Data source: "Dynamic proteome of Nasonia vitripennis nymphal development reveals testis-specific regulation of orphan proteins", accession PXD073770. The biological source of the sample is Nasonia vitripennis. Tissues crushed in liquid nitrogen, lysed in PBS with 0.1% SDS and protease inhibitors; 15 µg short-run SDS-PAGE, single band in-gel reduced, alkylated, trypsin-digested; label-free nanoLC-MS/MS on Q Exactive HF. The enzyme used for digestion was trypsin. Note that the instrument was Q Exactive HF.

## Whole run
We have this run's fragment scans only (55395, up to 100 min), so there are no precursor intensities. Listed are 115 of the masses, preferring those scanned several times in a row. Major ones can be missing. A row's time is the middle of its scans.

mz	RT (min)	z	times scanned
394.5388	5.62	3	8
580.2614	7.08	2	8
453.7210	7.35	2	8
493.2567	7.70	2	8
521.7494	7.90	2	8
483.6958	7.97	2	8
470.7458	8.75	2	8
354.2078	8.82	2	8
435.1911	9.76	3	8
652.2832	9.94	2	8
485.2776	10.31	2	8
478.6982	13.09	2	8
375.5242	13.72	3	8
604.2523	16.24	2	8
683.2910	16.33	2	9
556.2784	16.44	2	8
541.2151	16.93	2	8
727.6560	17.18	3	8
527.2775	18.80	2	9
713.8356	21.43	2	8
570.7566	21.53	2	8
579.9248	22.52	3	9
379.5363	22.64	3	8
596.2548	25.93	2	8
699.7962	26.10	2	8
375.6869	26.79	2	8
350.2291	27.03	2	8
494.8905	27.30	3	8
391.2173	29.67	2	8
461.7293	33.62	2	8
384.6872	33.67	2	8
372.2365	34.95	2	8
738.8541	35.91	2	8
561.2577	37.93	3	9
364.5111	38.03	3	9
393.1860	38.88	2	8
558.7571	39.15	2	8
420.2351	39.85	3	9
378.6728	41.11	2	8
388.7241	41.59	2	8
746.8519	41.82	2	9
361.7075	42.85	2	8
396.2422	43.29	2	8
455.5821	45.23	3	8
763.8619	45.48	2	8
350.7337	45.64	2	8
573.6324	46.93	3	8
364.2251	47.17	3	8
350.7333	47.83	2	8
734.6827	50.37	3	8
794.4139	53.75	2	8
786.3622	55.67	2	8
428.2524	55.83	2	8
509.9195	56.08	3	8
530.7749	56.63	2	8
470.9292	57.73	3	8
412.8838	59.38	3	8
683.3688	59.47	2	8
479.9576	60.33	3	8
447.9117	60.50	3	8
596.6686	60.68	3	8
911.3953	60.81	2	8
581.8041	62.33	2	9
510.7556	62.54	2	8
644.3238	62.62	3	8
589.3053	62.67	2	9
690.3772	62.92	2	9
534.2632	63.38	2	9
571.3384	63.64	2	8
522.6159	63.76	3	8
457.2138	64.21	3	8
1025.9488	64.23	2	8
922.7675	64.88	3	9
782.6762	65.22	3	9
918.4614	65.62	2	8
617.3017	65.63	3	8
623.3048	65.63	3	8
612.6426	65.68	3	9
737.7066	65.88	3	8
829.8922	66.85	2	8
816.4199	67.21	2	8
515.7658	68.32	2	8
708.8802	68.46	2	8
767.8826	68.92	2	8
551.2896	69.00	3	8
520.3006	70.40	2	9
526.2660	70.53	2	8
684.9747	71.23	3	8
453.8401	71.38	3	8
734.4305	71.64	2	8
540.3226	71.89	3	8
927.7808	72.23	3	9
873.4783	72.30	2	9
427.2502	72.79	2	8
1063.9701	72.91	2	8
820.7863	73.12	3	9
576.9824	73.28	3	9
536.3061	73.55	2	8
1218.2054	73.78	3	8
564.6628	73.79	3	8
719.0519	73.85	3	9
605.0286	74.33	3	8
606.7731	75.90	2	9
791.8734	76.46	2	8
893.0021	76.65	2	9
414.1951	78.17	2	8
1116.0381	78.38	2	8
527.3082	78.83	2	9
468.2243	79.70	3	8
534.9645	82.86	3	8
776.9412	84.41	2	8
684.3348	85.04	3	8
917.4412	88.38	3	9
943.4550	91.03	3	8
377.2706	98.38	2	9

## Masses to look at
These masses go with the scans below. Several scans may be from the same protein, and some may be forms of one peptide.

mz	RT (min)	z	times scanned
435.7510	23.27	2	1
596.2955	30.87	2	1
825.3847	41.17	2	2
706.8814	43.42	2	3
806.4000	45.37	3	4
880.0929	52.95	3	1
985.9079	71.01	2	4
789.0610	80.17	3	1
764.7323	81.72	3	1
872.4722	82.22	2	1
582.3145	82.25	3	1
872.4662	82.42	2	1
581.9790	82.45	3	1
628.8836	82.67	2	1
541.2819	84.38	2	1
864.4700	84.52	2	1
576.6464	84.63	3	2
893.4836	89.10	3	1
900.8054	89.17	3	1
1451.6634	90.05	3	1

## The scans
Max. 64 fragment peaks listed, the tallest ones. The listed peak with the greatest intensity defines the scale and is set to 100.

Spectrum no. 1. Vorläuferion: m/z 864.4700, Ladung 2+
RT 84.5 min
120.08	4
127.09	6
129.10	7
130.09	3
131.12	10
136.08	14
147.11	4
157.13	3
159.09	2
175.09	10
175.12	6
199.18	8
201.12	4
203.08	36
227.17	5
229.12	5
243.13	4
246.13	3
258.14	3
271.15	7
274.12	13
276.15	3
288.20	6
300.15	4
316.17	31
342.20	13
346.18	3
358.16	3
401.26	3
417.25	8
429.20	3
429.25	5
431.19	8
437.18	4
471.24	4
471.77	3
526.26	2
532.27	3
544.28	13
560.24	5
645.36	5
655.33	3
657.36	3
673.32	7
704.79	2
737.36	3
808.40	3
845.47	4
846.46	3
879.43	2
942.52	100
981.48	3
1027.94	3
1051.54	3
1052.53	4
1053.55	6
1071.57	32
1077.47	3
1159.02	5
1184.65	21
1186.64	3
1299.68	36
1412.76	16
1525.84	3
Peptide candidates: {"AMIIDLEPTVIDEIR": "99%"}
Peak annotations:
y8: 942.52
b2: 203.08
y11: 1299.68
y9: 1071.57
b3: 316.17
y10: 1184.65
y12: 1412.76
b5: 544.28
int IID: 342.20
a2: 175.09
int II-CO: 199.18
y3: 417.25
y9-H2O: 1053.55
y1: 175.12
y2: 288.20
y5: 645.36
b4: 429.25
int II: 227.17
int ID: 229.12
int IDLE: 471.24
y7: 845.47
int LE: 243.13
int TV: 201.12
y8^2+: 471.77
y4: 532.27
b6: 657.36
int DLE: 358.16
int PTVIDE: 655.33
a4: 401.26
y13: 1525.84
b5-H2O: 526.26

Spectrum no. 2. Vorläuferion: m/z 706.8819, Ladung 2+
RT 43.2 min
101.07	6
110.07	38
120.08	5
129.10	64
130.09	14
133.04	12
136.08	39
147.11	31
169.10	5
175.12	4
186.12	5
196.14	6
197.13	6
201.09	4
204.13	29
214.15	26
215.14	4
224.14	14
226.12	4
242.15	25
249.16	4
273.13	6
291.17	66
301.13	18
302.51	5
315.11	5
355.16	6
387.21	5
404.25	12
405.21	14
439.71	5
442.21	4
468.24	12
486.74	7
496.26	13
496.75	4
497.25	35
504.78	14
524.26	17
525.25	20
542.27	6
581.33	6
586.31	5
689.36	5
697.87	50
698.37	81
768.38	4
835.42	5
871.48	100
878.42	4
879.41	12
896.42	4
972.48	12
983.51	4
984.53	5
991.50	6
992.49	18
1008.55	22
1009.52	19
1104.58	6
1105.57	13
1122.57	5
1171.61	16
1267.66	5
Peptide candidates: {"QLYHPEQLISGK": "99%"}
Peak annotations:
y8: 871.48
p-NH3^2+: 698.37
y3: 291.17
y1-H2O: 129.10
p-H2O^2+: 697.87
imm Y: 136.08
imm H: 110.07
y1: 147.11
y2: 204.13
a2: 214.15
b2: 242.15
y9: 1008.55
b4-NH3: 525.25
b8: 1009.52
int YH: 301.13
b8-NH3: 992.49
b4-H2O: 524.26
y10: 1171.61
y1-NH3: 130.09
y9^2+: 504.78
b3: 405.21
b2-H2O: 224.14
y9-NH3^2+: 496.26
b9-NH3: 1105.57
y4: 404.25
b7-NH3: 879.41
int PEQL: 468.24
b4: 542.27
int PEQ: 355.16
b8-H2O: 991.50
a1: 101.07
int YH-CO: 273.13
b9-H2O: 1104.58
int PEQLI: 581.33
y11-NH3: 1267.66
b3-H2O: 387.21
b7-H2O^2+: 439.71
y10^2+: 586.31
b9: 1122.57
y2-H2O: 186.12
b7: 896.42
b6: 768.38
b7-H2O: 878.42

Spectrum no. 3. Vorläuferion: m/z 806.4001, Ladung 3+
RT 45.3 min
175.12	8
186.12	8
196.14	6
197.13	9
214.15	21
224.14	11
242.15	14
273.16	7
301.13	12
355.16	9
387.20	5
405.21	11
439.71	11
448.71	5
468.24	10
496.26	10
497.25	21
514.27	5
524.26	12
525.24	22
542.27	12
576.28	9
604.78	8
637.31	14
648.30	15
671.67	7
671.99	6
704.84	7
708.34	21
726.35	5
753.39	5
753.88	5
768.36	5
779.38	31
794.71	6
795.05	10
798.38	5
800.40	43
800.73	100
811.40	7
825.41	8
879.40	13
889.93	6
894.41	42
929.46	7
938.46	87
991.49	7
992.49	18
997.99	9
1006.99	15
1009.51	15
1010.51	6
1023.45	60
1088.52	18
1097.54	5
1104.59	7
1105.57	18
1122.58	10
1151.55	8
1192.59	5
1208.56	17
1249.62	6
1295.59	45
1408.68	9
Relative to scan 2, this peptide measures about 1004.43 Da heavier. The peaks in common include scan 2's b2, b3, b4, b6, b8 and b9. Shifted by that mass, divided by the ion's charge: scan 2's y1 to 1151.55 (y10 here), y2 to 1208.56 (y11 here), y3 to 1295.59 (y12 here), y4 to 1408.68 (y13 here), y9^2+ to 1006.99 (y18^2+ here).
Peptide candidates: {"QLYHPEQLISGKEDAANNYAR": "99%"}
Peak annotations:
p-NH3^3+: 800.73
y17^2+: 938.46
y9: 1023.45
y12: 1295.59
p-H2O^3+: 800.40
y8: 894.41
y7: 779.38
b4-NH3: 525.24
a2: 214.15
y6: 708.34
b9-NH3: 1105.57
y19^2+: 1088.52
b8-NH3: 992.49
y11: 1208.56
y12^2+: 648.30
y18^2+: 1006.99
b8: 1009.51
b2: 242.15
y5: 637.31
b7-NH3: 879.40
int YH: 301.13
b4: 542.27
b4-H2O: 524.26
b2-H2O: 224.14
b3: 405.21
b7-H2O^2+: 439.71
b9: 1122.58
b8-H2O^2+: 496.26
int PEQL: 468.24
y18-H2O^2+: 997.99
int PEQ: 355.16
y13: 1408.68
y10^2+: 576.28
y15^2+: 825.41
y10: 1151.55
y1: 175.12
y11^2+: 604.78
int GK: 186.12
b8-H2O: 991.49
b14-NH3^2+: 811.40
b9-H2O: 1104.59
int SGK: 273.16
y17-H2O^2+: 929.46
y13^2+: 704.84
y16^2+: 889.93
b11-NH3: 1249.62
b7^2+: 448.71
a4: 514.27
b3-H2O: 387.20
b10-NH3: 1192.59
b6: 768.36
b13-NH3^2+: 753.88
b13-H2O^2+: 753.39

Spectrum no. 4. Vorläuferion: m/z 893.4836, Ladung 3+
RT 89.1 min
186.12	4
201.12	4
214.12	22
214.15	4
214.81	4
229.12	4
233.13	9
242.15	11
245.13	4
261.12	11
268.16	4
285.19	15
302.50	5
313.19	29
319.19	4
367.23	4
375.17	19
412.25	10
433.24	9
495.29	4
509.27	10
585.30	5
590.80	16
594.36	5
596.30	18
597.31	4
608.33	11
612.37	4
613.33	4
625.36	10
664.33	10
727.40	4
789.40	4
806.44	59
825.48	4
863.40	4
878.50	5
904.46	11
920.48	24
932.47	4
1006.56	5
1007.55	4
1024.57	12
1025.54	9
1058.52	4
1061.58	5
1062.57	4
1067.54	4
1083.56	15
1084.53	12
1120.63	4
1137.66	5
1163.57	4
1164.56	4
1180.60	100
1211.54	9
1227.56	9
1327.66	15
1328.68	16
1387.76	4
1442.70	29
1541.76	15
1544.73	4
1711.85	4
Peptide candidates: {"GGVVVNVASIAGIVDFPYNPIYNATK": "90%"}
Peak annotations:
y10: 1180.60
y7: 806.44
y12: 1442.70
b4: 313.19
y8: 920.48
b3: 214.12
int PYN: 375.17
y5: 596.30
y10^2+: 590.80
a4: 285.19
y11: 1327.66
y9: 1083.56
y13: 1541.76
b12: 1024.57
b7-NH3: 608.33
int IAG: 242.15
int PY: 261.12
b7: 625.36
b6-NH3: 509.27
b5: 412.25
y11^2+: 664.33
y4: 433.24
int PY-CO: 233.13
b10-H2O: 878.50
b13: 1137.66
int PYNPI: 585.30
b12-H2O: 1006.56
int SI: 201.12
a3: 186.12
y7-NH3: 789.40
y15: 1711.85
b13-NH3: 1120.63
y10-NH3: 1163.57
b12-NH3: 1007.55
y3: 319.19
int FP: 245.13

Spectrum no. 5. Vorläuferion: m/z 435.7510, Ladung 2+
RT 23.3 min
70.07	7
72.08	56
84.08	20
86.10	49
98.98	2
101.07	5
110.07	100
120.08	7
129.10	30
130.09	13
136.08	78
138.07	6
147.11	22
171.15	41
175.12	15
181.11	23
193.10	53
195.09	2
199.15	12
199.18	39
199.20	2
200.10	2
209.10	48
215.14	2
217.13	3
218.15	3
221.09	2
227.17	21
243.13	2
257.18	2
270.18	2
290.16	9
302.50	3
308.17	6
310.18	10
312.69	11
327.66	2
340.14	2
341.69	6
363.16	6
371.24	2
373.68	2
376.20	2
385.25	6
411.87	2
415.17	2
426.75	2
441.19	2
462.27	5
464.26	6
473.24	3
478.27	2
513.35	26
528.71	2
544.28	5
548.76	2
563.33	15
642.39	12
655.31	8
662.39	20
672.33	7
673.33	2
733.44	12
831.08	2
Peptide candidates: {"HAVVAFAR": "99%"}
Peak annotations:
imm H: 110.07
imm V: 72.08
b2: 209.10
a2: 181.11
y6: 662.39
y1: 175.12
y5: 563.33
y7: 733.44
b3-H2O: 290.16
imm F: 120.08
y4: 464.26
b3: 308.17
p-H2O^2+: 426.75
b5: 478.27
y3-NH3: 376.20
int AVV: 270.18

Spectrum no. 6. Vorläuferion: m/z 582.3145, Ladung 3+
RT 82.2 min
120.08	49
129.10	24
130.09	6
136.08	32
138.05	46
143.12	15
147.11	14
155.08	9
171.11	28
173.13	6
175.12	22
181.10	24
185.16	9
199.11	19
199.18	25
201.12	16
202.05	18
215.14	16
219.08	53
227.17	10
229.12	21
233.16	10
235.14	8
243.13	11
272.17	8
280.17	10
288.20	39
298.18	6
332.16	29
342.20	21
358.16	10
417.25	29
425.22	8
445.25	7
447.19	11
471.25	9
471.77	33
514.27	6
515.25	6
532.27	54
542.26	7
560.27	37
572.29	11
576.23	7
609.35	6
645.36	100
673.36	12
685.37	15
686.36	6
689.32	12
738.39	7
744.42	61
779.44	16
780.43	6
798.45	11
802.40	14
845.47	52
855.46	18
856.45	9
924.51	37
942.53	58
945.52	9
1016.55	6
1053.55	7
Peptide candidates: {"AM(ox)IIDLEPTVIDEIR picked at isotope +1": "99%"}
Peak annotations:
y5: 645.36
y6: 744.42
y8: 942.53
y4: 532.27
b2: 219.08
y7: 845.47
y2: 288.20
y8-H2O: 924.51
b5: 560.27
y8^2+: 471.77
b3: 332.16
y3: 417.25
int PT-CO: 171.11
int II-CO: 199.18
int PT-H2O: 181.10
y1: 175.12
int IID: 342.20
int ID: 229.12
int PT: 199.11
int LE-CO: 215.14
int TV: 201.12
b7: 802.40
b6: 673.36
int LE: 243.13
int PTV-H2O: 280.17
int II: 227.17
int DLE: 358.16
int IDLE: 471.25
b2-CH4SO: 155.08
b4: 445.25
y9-H2O: 1053.55
b5-H2O: 542.26
int PTV: 298.18
y4-H2O: 514.27
int TV-CO: 173.13
y4-NH3: 515.25

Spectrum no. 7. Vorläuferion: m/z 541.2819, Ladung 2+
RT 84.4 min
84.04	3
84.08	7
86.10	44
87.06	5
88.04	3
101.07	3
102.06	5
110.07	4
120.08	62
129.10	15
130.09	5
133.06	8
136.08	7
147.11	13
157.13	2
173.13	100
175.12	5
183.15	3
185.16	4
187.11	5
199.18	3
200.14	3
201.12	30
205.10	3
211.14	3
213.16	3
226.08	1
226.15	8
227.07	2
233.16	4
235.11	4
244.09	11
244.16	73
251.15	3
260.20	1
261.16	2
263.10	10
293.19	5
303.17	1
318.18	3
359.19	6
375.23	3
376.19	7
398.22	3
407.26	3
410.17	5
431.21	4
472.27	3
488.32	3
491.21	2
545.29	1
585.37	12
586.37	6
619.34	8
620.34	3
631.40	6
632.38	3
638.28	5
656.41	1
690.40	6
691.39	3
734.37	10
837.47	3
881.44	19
Peptide candidates: {"SLFDFIDPK": "99%"}
Peak annotations:
a2: 173.13
y2: 244.16
imm F: 120.08
imm L/I: 86.10
b2: 201.12
y7: 881.44
y1-H2O: 129.10
y1: 147.11
y6: 734.37
int FD: 263.10
y5: 619.34
y2-H2O: 226.15
imm K-NH3: 84.08
int LFD: 376.19
y3: 359.19
int FDF: 410.17
y1-NH3: 130.09
int FD-CO: 235.11
int LF-CO: 233.16
imm D: 88.04
y4: 472.27
int LF: 261.16
Probable second peptide in the scan: LHFFLTGFAPLISR [z=3] - y1 175.12, b2 251.15, y3 375.23, b3 398.22, y4 488.32, b4 545.29, y5 585.37, y6 656.41

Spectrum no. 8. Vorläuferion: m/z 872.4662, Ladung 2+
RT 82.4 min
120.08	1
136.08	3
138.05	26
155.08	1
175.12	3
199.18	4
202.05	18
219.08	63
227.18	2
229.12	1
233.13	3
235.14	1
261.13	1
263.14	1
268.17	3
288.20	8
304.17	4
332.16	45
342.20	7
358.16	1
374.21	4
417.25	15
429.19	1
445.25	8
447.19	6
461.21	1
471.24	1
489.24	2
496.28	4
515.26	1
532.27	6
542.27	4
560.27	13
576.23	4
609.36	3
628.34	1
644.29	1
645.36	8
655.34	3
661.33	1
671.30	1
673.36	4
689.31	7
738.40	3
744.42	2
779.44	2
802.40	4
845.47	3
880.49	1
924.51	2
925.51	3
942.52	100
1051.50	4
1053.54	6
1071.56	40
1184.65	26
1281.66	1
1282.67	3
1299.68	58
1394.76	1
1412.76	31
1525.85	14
Against scan 1, this peptide measures about 15.99 Da heavier. The peaks in common include scan 1's y5, y7, y8, y9, y10, y11, y12 and y13. Shifted by that mass: scan 1's b2 to 219.08, b3 to 332.16, b4 to 445.25, b5 to 560.27, b6 to 673.36.
Peptide candidates: {"AM(ox)IIDLEPTVIDEIR": "99%"}
Peak annotations:
y8: 942.52
b2: 219.08
y11: 1299.68
b3: 332.16
y9: 1071.56
y12: 1412.76
y10: 1184.65
y3: 417.25
y13: 1525.85
b5: 560.27
b4: 445.25
y5: 645.36
y2: 288.20
int IID: 342.20
y9-H2O: 1053.54
y4: 532.27
int II-CO: 199.18
a3: 304.17
b7: 802.40
b5-CH4SO: 496.28
b6: 673.36
b5-H2O: 542.27
int M(ox)II: 374.21
b3-CH4SO: 268.17
y1: 175.12
b7-CH4SO: 738.40
b6-CH4SO: 609.36
int M(ox)I-CO: 233.13
y7: 845.47
b6-H2O: 655.34
int II: 227.18
int M(ox)IID: 489.24
y6: 744.42
y8-H2O: 924.51
int IDLE: 471.24
int M(ox)I: 261.13
y11-H2O: 1281.66
b2-CH4SO: 155.08
int ID: 229.12
int DLE: 358.16
y5-NH3: 628.34

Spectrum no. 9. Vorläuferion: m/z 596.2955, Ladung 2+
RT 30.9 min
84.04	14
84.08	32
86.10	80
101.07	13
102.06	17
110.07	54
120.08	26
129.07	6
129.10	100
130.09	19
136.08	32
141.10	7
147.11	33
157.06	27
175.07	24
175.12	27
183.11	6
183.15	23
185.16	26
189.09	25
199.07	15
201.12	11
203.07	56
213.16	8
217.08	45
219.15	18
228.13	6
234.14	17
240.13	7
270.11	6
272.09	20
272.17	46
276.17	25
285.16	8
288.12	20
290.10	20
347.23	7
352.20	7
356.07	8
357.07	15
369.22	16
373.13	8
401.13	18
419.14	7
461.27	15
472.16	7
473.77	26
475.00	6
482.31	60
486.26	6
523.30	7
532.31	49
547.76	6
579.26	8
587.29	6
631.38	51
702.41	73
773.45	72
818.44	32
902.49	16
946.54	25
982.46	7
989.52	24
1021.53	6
Peptide candidates: {"SDSEAAVANLSK": "99%"}
Peak annotations:
y1-H2O: 129.10
imm L/I: 86.10
y7: 702.41
y8: 773.45
b2: 203.07
y6: 631.38
y5: 532.31
int SE: 217.08
y1: 147.11
imm K-NH3: 84.08
int SE-CO: 189.09
a2: 175.07
y10: 989.52
b3: 290.10
int SEA: 288.12
b3-H2O: 272.09
y1-NH3: 130.09
b4-H2O: 401.13
y2: 234.14
imm E: 102.06
y9: 902.49
int SE-H2O: 199.07
y4: 461.27
imm E-H2O: 84.04
int LS: 201.12
int VAN: 285.16
y3: 347.23
b5-H2O: 472.16
b4: 419.14
p-H2O^2+: 587.29
int NL: 228.13
int LS-H2O: 183.11
y10-H2O^2+: 486.26
int SEA-H2O: 270.11

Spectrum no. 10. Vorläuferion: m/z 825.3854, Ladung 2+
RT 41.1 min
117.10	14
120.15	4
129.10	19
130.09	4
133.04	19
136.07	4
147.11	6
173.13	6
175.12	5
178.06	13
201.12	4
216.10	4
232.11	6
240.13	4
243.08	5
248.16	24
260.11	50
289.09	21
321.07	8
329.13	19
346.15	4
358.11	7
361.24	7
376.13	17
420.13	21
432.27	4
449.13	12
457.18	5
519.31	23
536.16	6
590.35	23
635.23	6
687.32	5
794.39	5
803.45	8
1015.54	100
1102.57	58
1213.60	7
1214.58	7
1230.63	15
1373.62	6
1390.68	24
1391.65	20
Peptide candidates: {"VC(cam)C(cam)QSPDNVASAITK": "99%"}
Peak annotations:
y10: 1015.54
y11: 1102.57
b2: 260.11
y2: 248.16
y5: 519.31
y6: 590.35
int C(cam)Q: 289.09
b3: 420.13
imm C(cam): 133.04
y1-H2O: 129.10
int C(cam)QS: 376.13
y12: 1230.63
int C(cam)C(cam)Q: 449.13
int C(cam)C(cam): 321.07
y8: 803.45
y3: 361.24
int C(cam)QS-H2O: 358.11
y12-NH3: 1213.60
b5: 635.23
a2: 232.11
y13-NH3: 1373.62
int C(cam)C(cam)QS: 536.16
y1: 147.11
y13-NH3^2+: 687.32
y4: 432.27
y1-NH3: 130.09
int QS: 216.10

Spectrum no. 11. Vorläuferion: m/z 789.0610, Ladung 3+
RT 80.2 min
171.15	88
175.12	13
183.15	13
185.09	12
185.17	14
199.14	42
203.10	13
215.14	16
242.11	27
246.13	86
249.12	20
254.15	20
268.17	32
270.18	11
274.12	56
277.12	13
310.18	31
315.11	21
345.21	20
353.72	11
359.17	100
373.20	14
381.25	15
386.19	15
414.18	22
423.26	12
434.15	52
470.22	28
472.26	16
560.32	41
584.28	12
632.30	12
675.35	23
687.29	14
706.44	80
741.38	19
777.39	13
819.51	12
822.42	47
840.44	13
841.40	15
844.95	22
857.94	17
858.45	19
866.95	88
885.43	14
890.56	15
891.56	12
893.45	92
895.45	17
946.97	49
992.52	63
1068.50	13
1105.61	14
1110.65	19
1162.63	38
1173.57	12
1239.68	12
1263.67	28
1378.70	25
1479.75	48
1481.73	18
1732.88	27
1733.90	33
Peptide candidates: {"VVC(cam)IC(cam)PGVTDTGLVAFDHLYK picked at isotope +1": "99%"}
Peak annotations:
b3: 359.17
y7: 893.45
a2: 171.15
y16^2+: 866.95
int C(cam)I-CO: 246.13
y8: 992.52
int C(cam)I: 274.12
int C(cam)IC(cam): 434.15
y17^2+: 946.97
y13: 1479.75
y6: 822.42
b2: 199.14
y4: 560.32
y10: 1162.63
y2: 310.18
y11: 1263.67
int PGVTD: 470.22
y16: 1732.88
y12: 1378.70
y5: 675.35
int C(cam)PGV: 414.18
int C(cam)PG: 315.11
int PGV: 254.15
y16-H2O^2+: 857.94
b4: 472.26
y9: 1105.61
b8: 885.43
b5: 632.30
y3: 423.26
int GLV: 270.18

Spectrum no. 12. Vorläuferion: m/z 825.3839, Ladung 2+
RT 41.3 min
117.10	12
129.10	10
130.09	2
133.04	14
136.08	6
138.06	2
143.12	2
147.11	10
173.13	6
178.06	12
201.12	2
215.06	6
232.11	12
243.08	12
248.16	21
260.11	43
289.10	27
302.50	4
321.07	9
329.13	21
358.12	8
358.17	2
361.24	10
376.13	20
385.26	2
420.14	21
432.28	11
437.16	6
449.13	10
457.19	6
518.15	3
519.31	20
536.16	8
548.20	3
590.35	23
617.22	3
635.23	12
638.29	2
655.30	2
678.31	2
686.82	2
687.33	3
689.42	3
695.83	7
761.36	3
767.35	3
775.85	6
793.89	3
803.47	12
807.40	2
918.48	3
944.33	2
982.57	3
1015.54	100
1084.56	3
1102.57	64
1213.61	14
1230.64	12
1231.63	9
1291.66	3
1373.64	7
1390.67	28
The same precursor as scan 10 and at about the same time. Shared peaks include that scan's y3, y4, y5, y6, y8, y10, y11 and y12.
Peptide candidates: {"VC(cam)C(cam)QSPDNVASAITK": "99%"}
Peak annotations:
y10: 1015.54
y11: 1102.57
b2: 260.11
y13: 1390.67
int C(cam)Q: 289.10
y6: 590.35
b3: 420.14
y2: 248.16
int C(cam)QS: 376.13
y5: 519.31
y12-NH3: 1213.61
imm C(cam): 133.04
a2: 232.11
y8: 803.47
y12: 1230.64
b5: 635.23
y4: 432.28
y1: 147.11
y3: 361.24
y1-H2O: 129.10
int C(cam)C(cam)Q: 449.13
int C(cam)C(cam): 321.07
int C(cam)QS-H2O: 358.12
int C(cam)C(cam)QS: 536.16
y13^2+: 695.83
y13-NH3: 1373.64
y14^2+: 775.85
y11-H2O: 1084.56
b5-H2O: 617.22
b4: 548.20
y9: 918.48
y13-NH3^2+: 687.33
y7: 689.42
y13-H2O^2+: 686.82
b8-NH3: 944.33
y1-NH3: 130.09

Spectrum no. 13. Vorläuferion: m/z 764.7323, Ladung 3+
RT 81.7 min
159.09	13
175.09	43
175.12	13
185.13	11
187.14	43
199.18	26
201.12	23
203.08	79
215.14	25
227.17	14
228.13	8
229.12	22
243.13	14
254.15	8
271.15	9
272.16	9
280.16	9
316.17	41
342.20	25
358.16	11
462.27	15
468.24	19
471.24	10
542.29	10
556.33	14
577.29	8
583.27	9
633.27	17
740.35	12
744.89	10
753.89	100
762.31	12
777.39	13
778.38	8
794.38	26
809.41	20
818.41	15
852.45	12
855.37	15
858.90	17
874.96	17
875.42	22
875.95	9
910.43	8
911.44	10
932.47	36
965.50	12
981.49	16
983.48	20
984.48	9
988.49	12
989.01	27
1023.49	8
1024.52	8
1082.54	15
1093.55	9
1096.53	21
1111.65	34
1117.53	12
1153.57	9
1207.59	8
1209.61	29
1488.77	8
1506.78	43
Relative to scan 1, this peptide measures about 564.25 Da heavier. The peaks in common include scan 1's b2 and b3. Moved by the same mass: scan 1's y2 to 852.45 (y7 here), y3 to 981.49 (y8 here), y4 to 1096.53 (y9 here), y5 to 1209.61 (y10 here), y8 to 1506.78 (y13 here).
Peptide candidates: {"AMIIDLEPTVIDEIRN(deam)GTYK": "98%"}
Peak annotations:
y13^2+: 753.89
b2: 203.08
y13: 1506.78
a2: 175.09
b3: 316.17
y16^2+: 932.47
y10: 1209.61
y17^2+: 989.01
int II-CO: 199.18
int LE-CO: 215.14
int IID: 342.20
int TV: 201.12
int ID: 229.12
y9: 1096.53
y14-H2O^2+: 809.41
b18-NH3^2+: 983.48
y4: 468.24
y15^2+: 874.96
y8: 981.49
y14^2+: 818.41
int II: 227.17
int LE: 243.13
y7: 852.45
int DLE: 358.16
y13-H2O^2+: 744.89
int IDLE: 471.24
y5: 583.27
y13-H2O: 1488.77

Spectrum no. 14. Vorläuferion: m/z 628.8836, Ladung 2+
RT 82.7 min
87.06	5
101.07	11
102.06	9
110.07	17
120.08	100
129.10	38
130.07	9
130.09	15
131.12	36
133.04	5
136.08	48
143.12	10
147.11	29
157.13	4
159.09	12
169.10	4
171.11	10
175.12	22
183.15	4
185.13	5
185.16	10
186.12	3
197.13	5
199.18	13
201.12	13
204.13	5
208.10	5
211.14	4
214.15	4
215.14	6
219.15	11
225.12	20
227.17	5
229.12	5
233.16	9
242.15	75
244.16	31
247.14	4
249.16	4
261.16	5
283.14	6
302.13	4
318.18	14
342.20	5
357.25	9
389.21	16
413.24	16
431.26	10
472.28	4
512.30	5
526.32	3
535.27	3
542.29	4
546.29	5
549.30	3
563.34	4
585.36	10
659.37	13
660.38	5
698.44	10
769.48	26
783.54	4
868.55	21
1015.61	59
Peptide candidates: {"IQFVAIIDLPK": "99%"}
Peak annotations:
imm F: 120.08
b2: 242.15
y9: 1015.61
y1-H2O: 129.10
y2: 244.16
y1: 147.11
y7: 769.48
y8: 868.55
b2-NH3: 225.12
b3: 389.21
int AIID: 413.24
y1-NH3: 130.09
int FVA: 318.18
int II-CO: 199.18
int ID-CO: 201.12
int FV-CO: 219.15
imm Q: 101.07
int VA: 171.11
y5: 585.36
int VA-CO: 143.12
y6: 698.44
int FVAI: 431.26
y3: 357.25
int AI: 185.13
int II: 227.17
int ID: 229.12
int IID: 342.20
int LP-CO: 183.15
y4: 472.28
y10-H2O^2+: 563.34
int AI-CO: 157.13
int LP: 211.14
a2: 214.15
b5-NH3: 542.29
int FV: 247.14

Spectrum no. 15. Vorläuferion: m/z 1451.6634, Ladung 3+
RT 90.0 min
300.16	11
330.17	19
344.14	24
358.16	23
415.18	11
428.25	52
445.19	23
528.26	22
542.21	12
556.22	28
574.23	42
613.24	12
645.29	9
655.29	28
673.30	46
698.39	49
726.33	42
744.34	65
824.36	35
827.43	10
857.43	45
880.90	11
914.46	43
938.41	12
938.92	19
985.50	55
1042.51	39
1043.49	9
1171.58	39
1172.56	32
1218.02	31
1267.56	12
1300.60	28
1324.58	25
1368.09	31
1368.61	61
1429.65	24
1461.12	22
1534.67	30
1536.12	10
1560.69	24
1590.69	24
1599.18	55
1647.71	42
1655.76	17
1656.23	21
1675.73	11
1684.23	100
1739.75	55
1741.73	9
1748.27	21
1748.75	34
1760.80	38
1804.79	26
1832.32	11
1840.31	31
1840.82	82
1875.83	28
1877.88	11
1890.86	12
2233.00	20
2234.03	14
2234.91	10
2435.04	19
Peptide candidates: not identified

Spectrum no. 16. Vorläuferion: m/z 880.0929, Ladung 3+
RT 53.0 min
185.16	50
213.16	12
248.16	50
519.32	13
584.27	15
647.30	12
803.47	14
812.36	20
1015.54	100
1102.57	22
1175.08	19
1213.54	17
Compared with scan 10, this peptide measures about 988.50 Da heavier. Shared peaks include that scan's y2, y5, y8, y10 and y11.
Peptide candidates: {"IVDDFRDKVC(cam)C(cam)QSPDNVASAITK": "90%"}
Peak annotations:
y10: 1015.54
a2: 185.16
y2: 248.16
y11: 1102.57
b13^2+: 812.36
y21^2+: 1213.54
y8: 803.47
y5: 519.32
b2: 213.16

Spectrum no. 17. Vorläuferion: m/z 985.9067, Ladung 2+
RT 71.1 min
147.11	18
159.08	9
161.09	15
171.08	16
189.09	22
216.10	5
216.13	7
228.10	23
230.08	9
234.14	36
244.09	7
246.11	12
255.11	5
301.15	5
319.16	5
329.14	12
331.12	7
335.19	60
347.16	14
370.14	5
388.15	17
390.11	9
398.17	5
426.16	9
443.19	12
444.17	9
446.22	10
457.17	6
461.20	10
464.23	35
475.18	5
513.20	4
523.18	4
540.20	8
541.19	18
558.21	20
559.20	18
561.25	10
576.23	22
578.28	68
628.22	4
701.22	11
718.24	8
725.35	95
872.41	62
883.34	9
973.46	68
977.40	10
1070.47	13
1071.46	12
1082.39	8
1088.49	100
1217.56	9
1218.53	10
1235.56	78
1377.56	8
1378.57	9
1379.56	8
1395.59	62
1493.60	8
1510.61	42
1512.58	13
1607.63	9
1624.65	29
Peptide candidates: {"TSGTNDC(cam)FDTFFNETSK": "99%"}
Peak annotations:
y9: 1088.49
y6: 725.35
y10: 1235.56
y5: 578.28
y8: 973.46
y7: 872.41
y11: 1395.59
y3: 335.19
y12: 1510.61
y2: 234.14
y4: 464.23
y13: 1624.65
b3-H2O: 228.10
b2: 189.09
b6: 576.23
b6-H2O: 558.21
b6-NH3: 559.20
y1: 147.11
int GTND: 388.15
b2-H2O: 171.08
a2: 161.09
b4: 347.16
y9-H2O: 1070.47
b5-H2O: 443.19
y9-NH3: 1071.46
b4-H2O: 329.14
b3: 246.11
p-NH3^2+: 977.40
y4-H2O: 446.22
y10-NH3: 1218.53
y5-NH3: 561.25
b5: 461.20
int ND: 230.08
int NDC(cam): 390.11
int GT: 159.08
b5-NH3: 444.17
y13-NH3: 1607.63
y15-NH3^2+: 883.34
y2-H2O: 216.13
int NE: 244.09
int TND: 331.12
int TN: 216.10
a4: 319.16

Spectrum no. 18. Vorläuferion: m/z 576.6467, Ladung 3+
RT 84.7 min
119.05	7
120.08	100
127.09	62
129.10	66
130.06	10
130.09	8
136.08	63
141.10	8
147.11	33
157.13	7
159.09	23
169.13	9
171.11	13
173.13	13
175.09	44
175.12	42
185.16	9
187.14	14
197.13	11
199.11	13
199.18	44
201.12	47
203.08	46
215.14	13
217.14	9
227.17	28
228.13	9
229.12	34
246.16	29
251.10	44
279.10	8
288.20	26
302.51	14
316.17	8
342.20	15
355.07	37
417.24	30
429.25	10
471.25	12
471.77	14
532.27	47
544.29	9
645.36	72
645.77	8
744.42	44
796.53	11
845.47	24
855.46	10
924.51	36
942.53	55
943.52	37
Same neutral mass as scan 1, at another charge and at about the same time. The peaks in common include scan 1's y1, y2, y3, y4, y5, y7, y8 and y8^2+.
Peptide candidates: {"AMIIDLEPTVIDEIR": "99%"}
Peak annotations:
y5: 645.36
y8: 942.53
y4: 532.27
b2: 203.08
y6: 744.42
a2: 175.09
y1: 175.12
y8-H2O: 924.51
y3: 417.24
y2: 288.20
y7: 845.47
int IID: 342.20
y8^2+: 471.77
int IDLE: 471.25
b4: 429.25
b5: 544.29
b3: 316.17

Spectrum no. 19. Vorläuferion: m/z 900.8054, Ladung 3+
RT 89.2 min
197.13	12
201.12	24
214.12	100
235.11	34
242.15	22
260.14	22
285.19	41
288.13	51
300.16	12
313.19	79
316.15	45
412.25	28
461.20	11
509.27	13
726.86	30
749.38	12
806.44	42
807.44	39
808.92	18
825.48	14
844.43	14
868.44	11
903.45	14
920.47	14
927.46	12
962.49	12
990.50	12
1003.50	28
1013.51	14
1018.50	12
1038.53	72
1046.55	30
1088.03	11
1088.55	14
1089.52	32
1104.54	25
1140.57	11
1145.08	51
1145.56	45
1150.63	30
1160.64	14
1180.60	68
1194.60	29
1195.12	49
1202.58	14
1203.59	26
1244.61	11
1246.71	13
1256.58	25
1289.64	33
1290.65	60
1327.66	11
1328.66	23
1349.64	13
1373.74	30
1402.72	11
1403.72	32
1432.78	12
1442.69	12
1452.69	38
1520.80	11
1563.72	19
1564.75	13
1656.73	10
Peptide candidates: {"GGVVVNVASIAGIVDFPYNPIYNATK with a sodium ion in place of a proton (+21.982 Da) (unlocalised)": "40%"}
Peak annotations:
b3: 214.12
b4: 313.19
y19^2+: 1038.53
y10: 1180.60
y21^2+: 1145.08
y7: 806.44
a4: 285.19
b15: 1373.74
y22^2+: 1194.60
b5: 412.25
int IAG: 242.15
y13: 1563.72
y8-NH3: 903.45
y8: 920.47
b6-NH3: 509.27
b16: 1520.80
y11: 1327.66

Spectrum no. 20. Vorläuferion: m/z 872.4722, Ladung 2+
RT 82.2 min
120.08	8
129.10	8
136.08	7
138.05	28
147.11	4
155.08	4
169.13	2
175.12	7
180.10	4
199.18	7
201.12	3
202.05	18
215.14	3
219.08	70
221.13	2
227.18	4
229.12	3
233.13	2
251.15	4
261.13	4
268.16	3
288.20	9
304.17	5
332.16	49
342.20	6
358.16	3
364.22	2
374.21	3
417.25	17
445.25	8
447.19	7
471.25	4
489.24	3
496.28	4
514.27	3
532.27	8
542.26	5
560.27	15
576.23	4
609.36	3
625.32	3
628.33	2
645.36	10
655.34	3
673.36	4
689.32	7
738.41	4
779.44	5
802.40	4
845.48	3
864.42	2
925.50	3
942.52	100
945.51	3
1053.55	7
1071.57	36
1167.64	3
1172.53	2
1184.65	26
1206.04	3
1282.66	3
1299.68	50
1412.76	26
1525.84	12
Same precursor as scan 8 and at about the same time. Recurring here: scan 8's y5, y7, y8, y9, y10, y11, y12 and y13.
Peptide candidates: {"AM(ox)IIDLEPTVIDEIR": "90%"}
Peak annotations:
y8: 942.52
b2: 219.08
y11: 1299.68
b3: 332.16
y9: 1071.57
y10: 1184.65
y12: 1412.76
y3: 417.25
b5: 560.27
y13: 1525.84
y5: 645.36
y2: 288.20
b4: 445.25
y4: 532.27
int II-CO: 199.18
y1: 175.12
y9-H2O: 1053.55
int IID: 342.20
a3: 304.17
b5-H2O: 542.26
int IDLE: 471.25
b7: 802.40
int M(ox)I: 261.13
b5-CH4SO: 496.28
b2-CH4SO: 155.08
b6: 673.36
int II: 227.18
y7: 845.48
int M(ox)II: 374.21
int M(ox)IID: 489.24
b3-CH4SO: 268.16
int TV: 201.12
int ID: 229.12
y11-NH3: 1282.66
y8-NH3: 925.50
int DLE: 358.16
b6-CH4SO: 609.36
y5-NH3: 628.33
int M(ox)I-CO: 233.13

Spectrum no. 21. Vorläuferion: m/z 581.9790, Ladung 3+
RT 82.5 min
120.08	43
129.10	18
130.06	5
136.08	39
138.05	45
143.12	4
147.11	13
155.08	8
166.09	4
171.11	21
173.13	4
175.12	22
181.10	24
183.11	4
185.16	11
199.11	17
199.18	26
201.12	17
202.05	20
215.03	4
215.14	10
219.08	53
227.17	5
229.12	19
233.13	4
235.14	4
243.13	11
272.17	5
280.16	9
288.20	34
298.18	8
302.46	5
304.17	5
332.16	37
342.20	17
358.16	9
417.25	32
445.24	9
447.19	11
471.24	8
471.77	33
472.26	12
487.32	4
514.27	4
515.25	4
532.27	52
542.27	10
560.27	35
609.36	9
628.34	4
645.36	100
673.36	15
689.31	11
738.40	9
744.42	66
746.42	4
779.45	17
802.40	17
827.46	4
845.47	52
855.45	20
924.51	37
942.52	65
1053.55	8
Same neutral mass as scan 8, in a different charge state and at about the same time. The peaks in common include scan 8's y1, y2, y3, y4, y5, y6, y7 and y8.
Peptide candidates: {"AM(ox)IIDLEPTVIDEIR": "99%"}
Peak annotations:
y5: 645.36
y6: 744.42
y8: 942.52
b2: 219.08
y7: 845.47
y4: 532.27
b3: 332.16
y8-H2O: 924.51
b5: 560.27
y2: 288.20
y8^2+: 471.77
y3: 417.25
int II-CO: 199.18
int PT-H2O: 181.10
y1: 175.12
int PT-CO: 171.11
int ID: 229.12
int TV: 201.12
b7: 802.40
int PT: 199.11
int IID: 342.20
b6: 673.36
int LE: 243.13
int LE-CO: 215.14
b5-H2O: 542.27
int PTV-H2O: 280.16
b4: 445.24
int DLE: 358.16
b6-CH4SO: 609.36
b7-CH4SO: 738.40
b2-CH4SO: 155.08
y9-H2O: 1053.55
int PTV: 298.18
a3: 304.17
int II: 227.17
y7-H2O: 827.46
int TV-CO: 173.13
y4-H2O: 514.27
y4-NH3: 515.25
int TV-H2O: 183.11
y5-NH3: 628.34

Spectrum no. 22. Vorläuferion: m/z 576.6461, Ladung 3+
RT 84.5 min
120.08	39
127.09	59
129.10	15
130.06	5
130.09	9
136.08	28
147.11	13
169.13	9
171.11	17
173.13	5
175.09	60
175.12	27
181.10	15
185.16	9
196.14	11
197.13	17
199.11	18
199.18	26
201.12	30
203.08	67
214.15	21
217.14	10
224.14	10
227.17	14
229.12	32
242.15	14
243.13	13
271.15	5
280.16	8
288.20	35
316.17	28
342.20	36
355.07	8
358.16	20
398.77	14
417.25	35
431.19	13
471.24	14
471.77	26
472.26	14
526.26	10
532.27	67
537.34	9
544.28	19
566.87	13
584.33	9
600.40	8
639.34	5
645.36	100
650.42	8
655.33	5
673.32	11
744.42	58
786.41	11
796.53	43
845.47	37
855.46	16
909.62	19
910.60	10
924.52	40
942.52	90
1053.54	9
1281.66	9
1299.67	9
The same precursor as scan 18 and at about the same time. Shared peaks include scan 18's y2, y3, y4, y5, y6, y7, y8 and y8^2+.
Peptide candidates: {"AMIIDLEPTVIDEIR": "99%"}
Peak annotations:
y5: 645.36
y8: 942.52
b2: 203.08
y4: 532.27
a2: 175.09
y6: 744.42
y8-H2O: 924.52
y7: 845.47
int IID: 342.20
y2: 288.20
y3: 417.25
int ID: 229.12
int TV: 201.12
b3: 316.17
y1: 175.12
y8^2+: 471.77
int II-CO: 199.18
int DLE: 358.16
b5: 544.28
int PT: 199.11
int PT-CO: 171.11
int PT-H2O: 181.10
int II: 227.17
int IDLE: 471.24
int LE: 243.13
b7: 786.41
y11-H2O: 1281.66
y9-H2O: 1053.54
y11: 1299.67
int TV-CO: 173.13

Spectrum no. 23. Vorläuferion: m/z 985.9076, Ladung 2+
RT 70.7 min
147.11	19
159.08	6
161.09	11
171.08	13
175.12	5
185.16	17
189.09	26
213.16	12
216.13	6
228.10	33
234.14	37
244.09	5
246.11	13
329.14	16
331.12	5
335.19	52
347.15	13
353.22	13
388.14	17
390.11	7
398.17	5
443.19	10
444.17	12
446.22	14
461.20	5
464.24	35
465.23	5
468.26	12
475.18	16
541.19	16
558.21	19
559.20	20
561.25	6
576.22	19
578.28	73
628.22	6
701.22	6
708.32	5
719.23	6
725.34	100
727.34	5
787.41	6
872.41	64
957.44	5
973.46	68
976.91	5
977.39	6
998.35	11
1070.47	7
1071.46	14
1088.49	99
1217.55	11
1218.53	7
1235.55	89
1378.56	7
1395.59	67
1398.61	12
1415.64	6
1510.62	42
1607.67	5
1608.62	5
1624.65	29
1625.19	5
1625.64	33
The same precursor as scan 17 and at about the same time. Recurring here: scan 17's y6, y7, y8, y9, y10, y11, y12 and y13.
Peptide candidates: {"TSGTNDC(cam)FDTFFNETSK": "99%"}
Peak annotations:
y6: 725.34
y9: 1088.49
y10: 1235.55
y5: 578.28
y8: 973.46
y11: 1395.59
y7: 872.41
y3: 335.19
y12: 1510.62
y2: 234.14
y4: 464.24
b3-H2O: 228.10
y13 13C: 1625.64
y13: 1624.65
b2: 189.09
b6-NH3: 559.20
b6: 576.22
b6-H2O: 558.21
y1: 147.11
int GTND: 388.14
b4-H2O: 329.14
y9-NH3: 1071.46
y4-H2O: 446.22
b3: 246.11
b2-H2O: 171.08
b4: 347.15
b5-NH3: 444.17
a2: 161.09
y10-H2O: 1217.55
b9: 998.35
b5-H2O: 443.19
y11-NH3: 1378.56
int NDC(cam): 390.11
y10-NH3: 1218.53
b7-NH3: 719.23
int GT: 159.08
y5-NH3: 561.25
p-NH3^2+: 977.39
y2-H2O: 216.13
b5: 461.20
y6-NH3: 708.32
p-H2O^2+: 976.91
int NE: 244.09
int TND: 331.12

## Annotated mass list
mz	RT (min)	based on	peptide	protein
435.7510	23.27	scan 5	HAVVAFAR	Alcohol dehydrogenase (A0A7M7G6Z1)
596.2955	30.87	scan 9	SDSEAAVANLSK	Alcohol dehydrogenase (A0A7M7G6Z1)
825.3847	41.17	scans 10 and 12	VC(cam)C(cam)QSPDNVASAITK	Alcohol dehydrogenase (A0A7M7G6Z1)
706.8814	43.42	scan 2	QLYHPEQLISGK	Tubulin alpha chain (A0A7M7QFQ4)
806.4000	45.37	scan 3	QLYHPEQLISGKEDAANNYAR	Tubulin alpha chain (A0A7M7QFQ4)
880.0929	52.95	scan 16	IVDDFRDKVC(cam)C(cam)QSPDNVASAITK	Alcohol dehydrogenase (A0A7M7G6Z1)
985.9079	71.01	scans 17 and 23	TSGTNDC(cam)FDTFFNETSK	Tubulin alpha chain (A0A7M7QFQ4)
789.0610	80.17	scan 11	VVC(cam)IC(cam)PGVTDTGLVAFDHLYK picked at isotope +1	Alcohol dehydrogenase (A0A7M7G6Z1)
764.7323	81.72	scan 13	AMIIDLEPTVIDEIRN(deam)GTYK	Tubulin alpha chain (A0A7M7QFQ4)
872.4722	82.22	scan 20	AM(ox)IIDLEPTVIDEIR	Tubulin alpha chain (A0A7M7QFQ4)
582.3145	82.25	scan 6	AM(ox)IIDLEPTVIDEIR picked at isotope +1	Tubulin alpha chain (A0A7M7QFQ4)
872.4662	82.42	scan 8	AM(ox)IIDLEPTVIDEIR	Tubulin alpha chain (A0A7M7QFQ4)
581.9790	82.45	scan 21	AM(ox)IIDLEPTVIDEIR	Tubulin alpha chain (A0A7M7QFQ4)
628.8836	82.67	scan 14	IQFVAIIDLPK	Alcohol dehydrogenase (A0A7M7G6Z1)
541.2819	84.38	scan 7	SLFDFIDPK	Alcohol dehydrogenase (A0A7M7G6Z1)
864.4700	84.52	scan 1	AMIIDLEPTVIDEIR	Tubulin alpha chain (A0A7M7QFQ4)
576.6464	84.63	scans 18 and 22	AMIIDLEPTVIDEIR	Tubulin alpha chain (A0A7M7QFQ4)
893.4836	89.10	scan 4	GGVVVNVASIAGIVDFPYNPIYNATK	Alcohol dehydrogenase (A0A7M7G6Z1)
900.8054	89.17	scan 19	GGVVVNVASIAGIVDFPYNPIYNATK plus a sodium ion in place of a proton (+21.982 Da), site not determined (only a guess)	Alcohol dehydrogenase (A0A7M7G6Z1), if the peptide is right
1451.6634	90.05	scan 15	unknown	-

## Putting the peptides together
- Scans 1, 2, 3, 6, 8, 13, 17, 18, 20, 21, 22 and 23: 5 peptides of Tubulin alpha chain (A0A7M7QFQ4). These scans cover residues 41-57 and 64-104 of its 447 residues.
- Scans 4, 5, 7, 9, 10, 11, 12, 14 and 16: 8 peptides of Alcohol dehydrogenase (100122040, A0A7M7G6Z1). These scans cover residues 30-52, 134-167 and 180-232 of its 267 residues. Scan 19 may belong here too.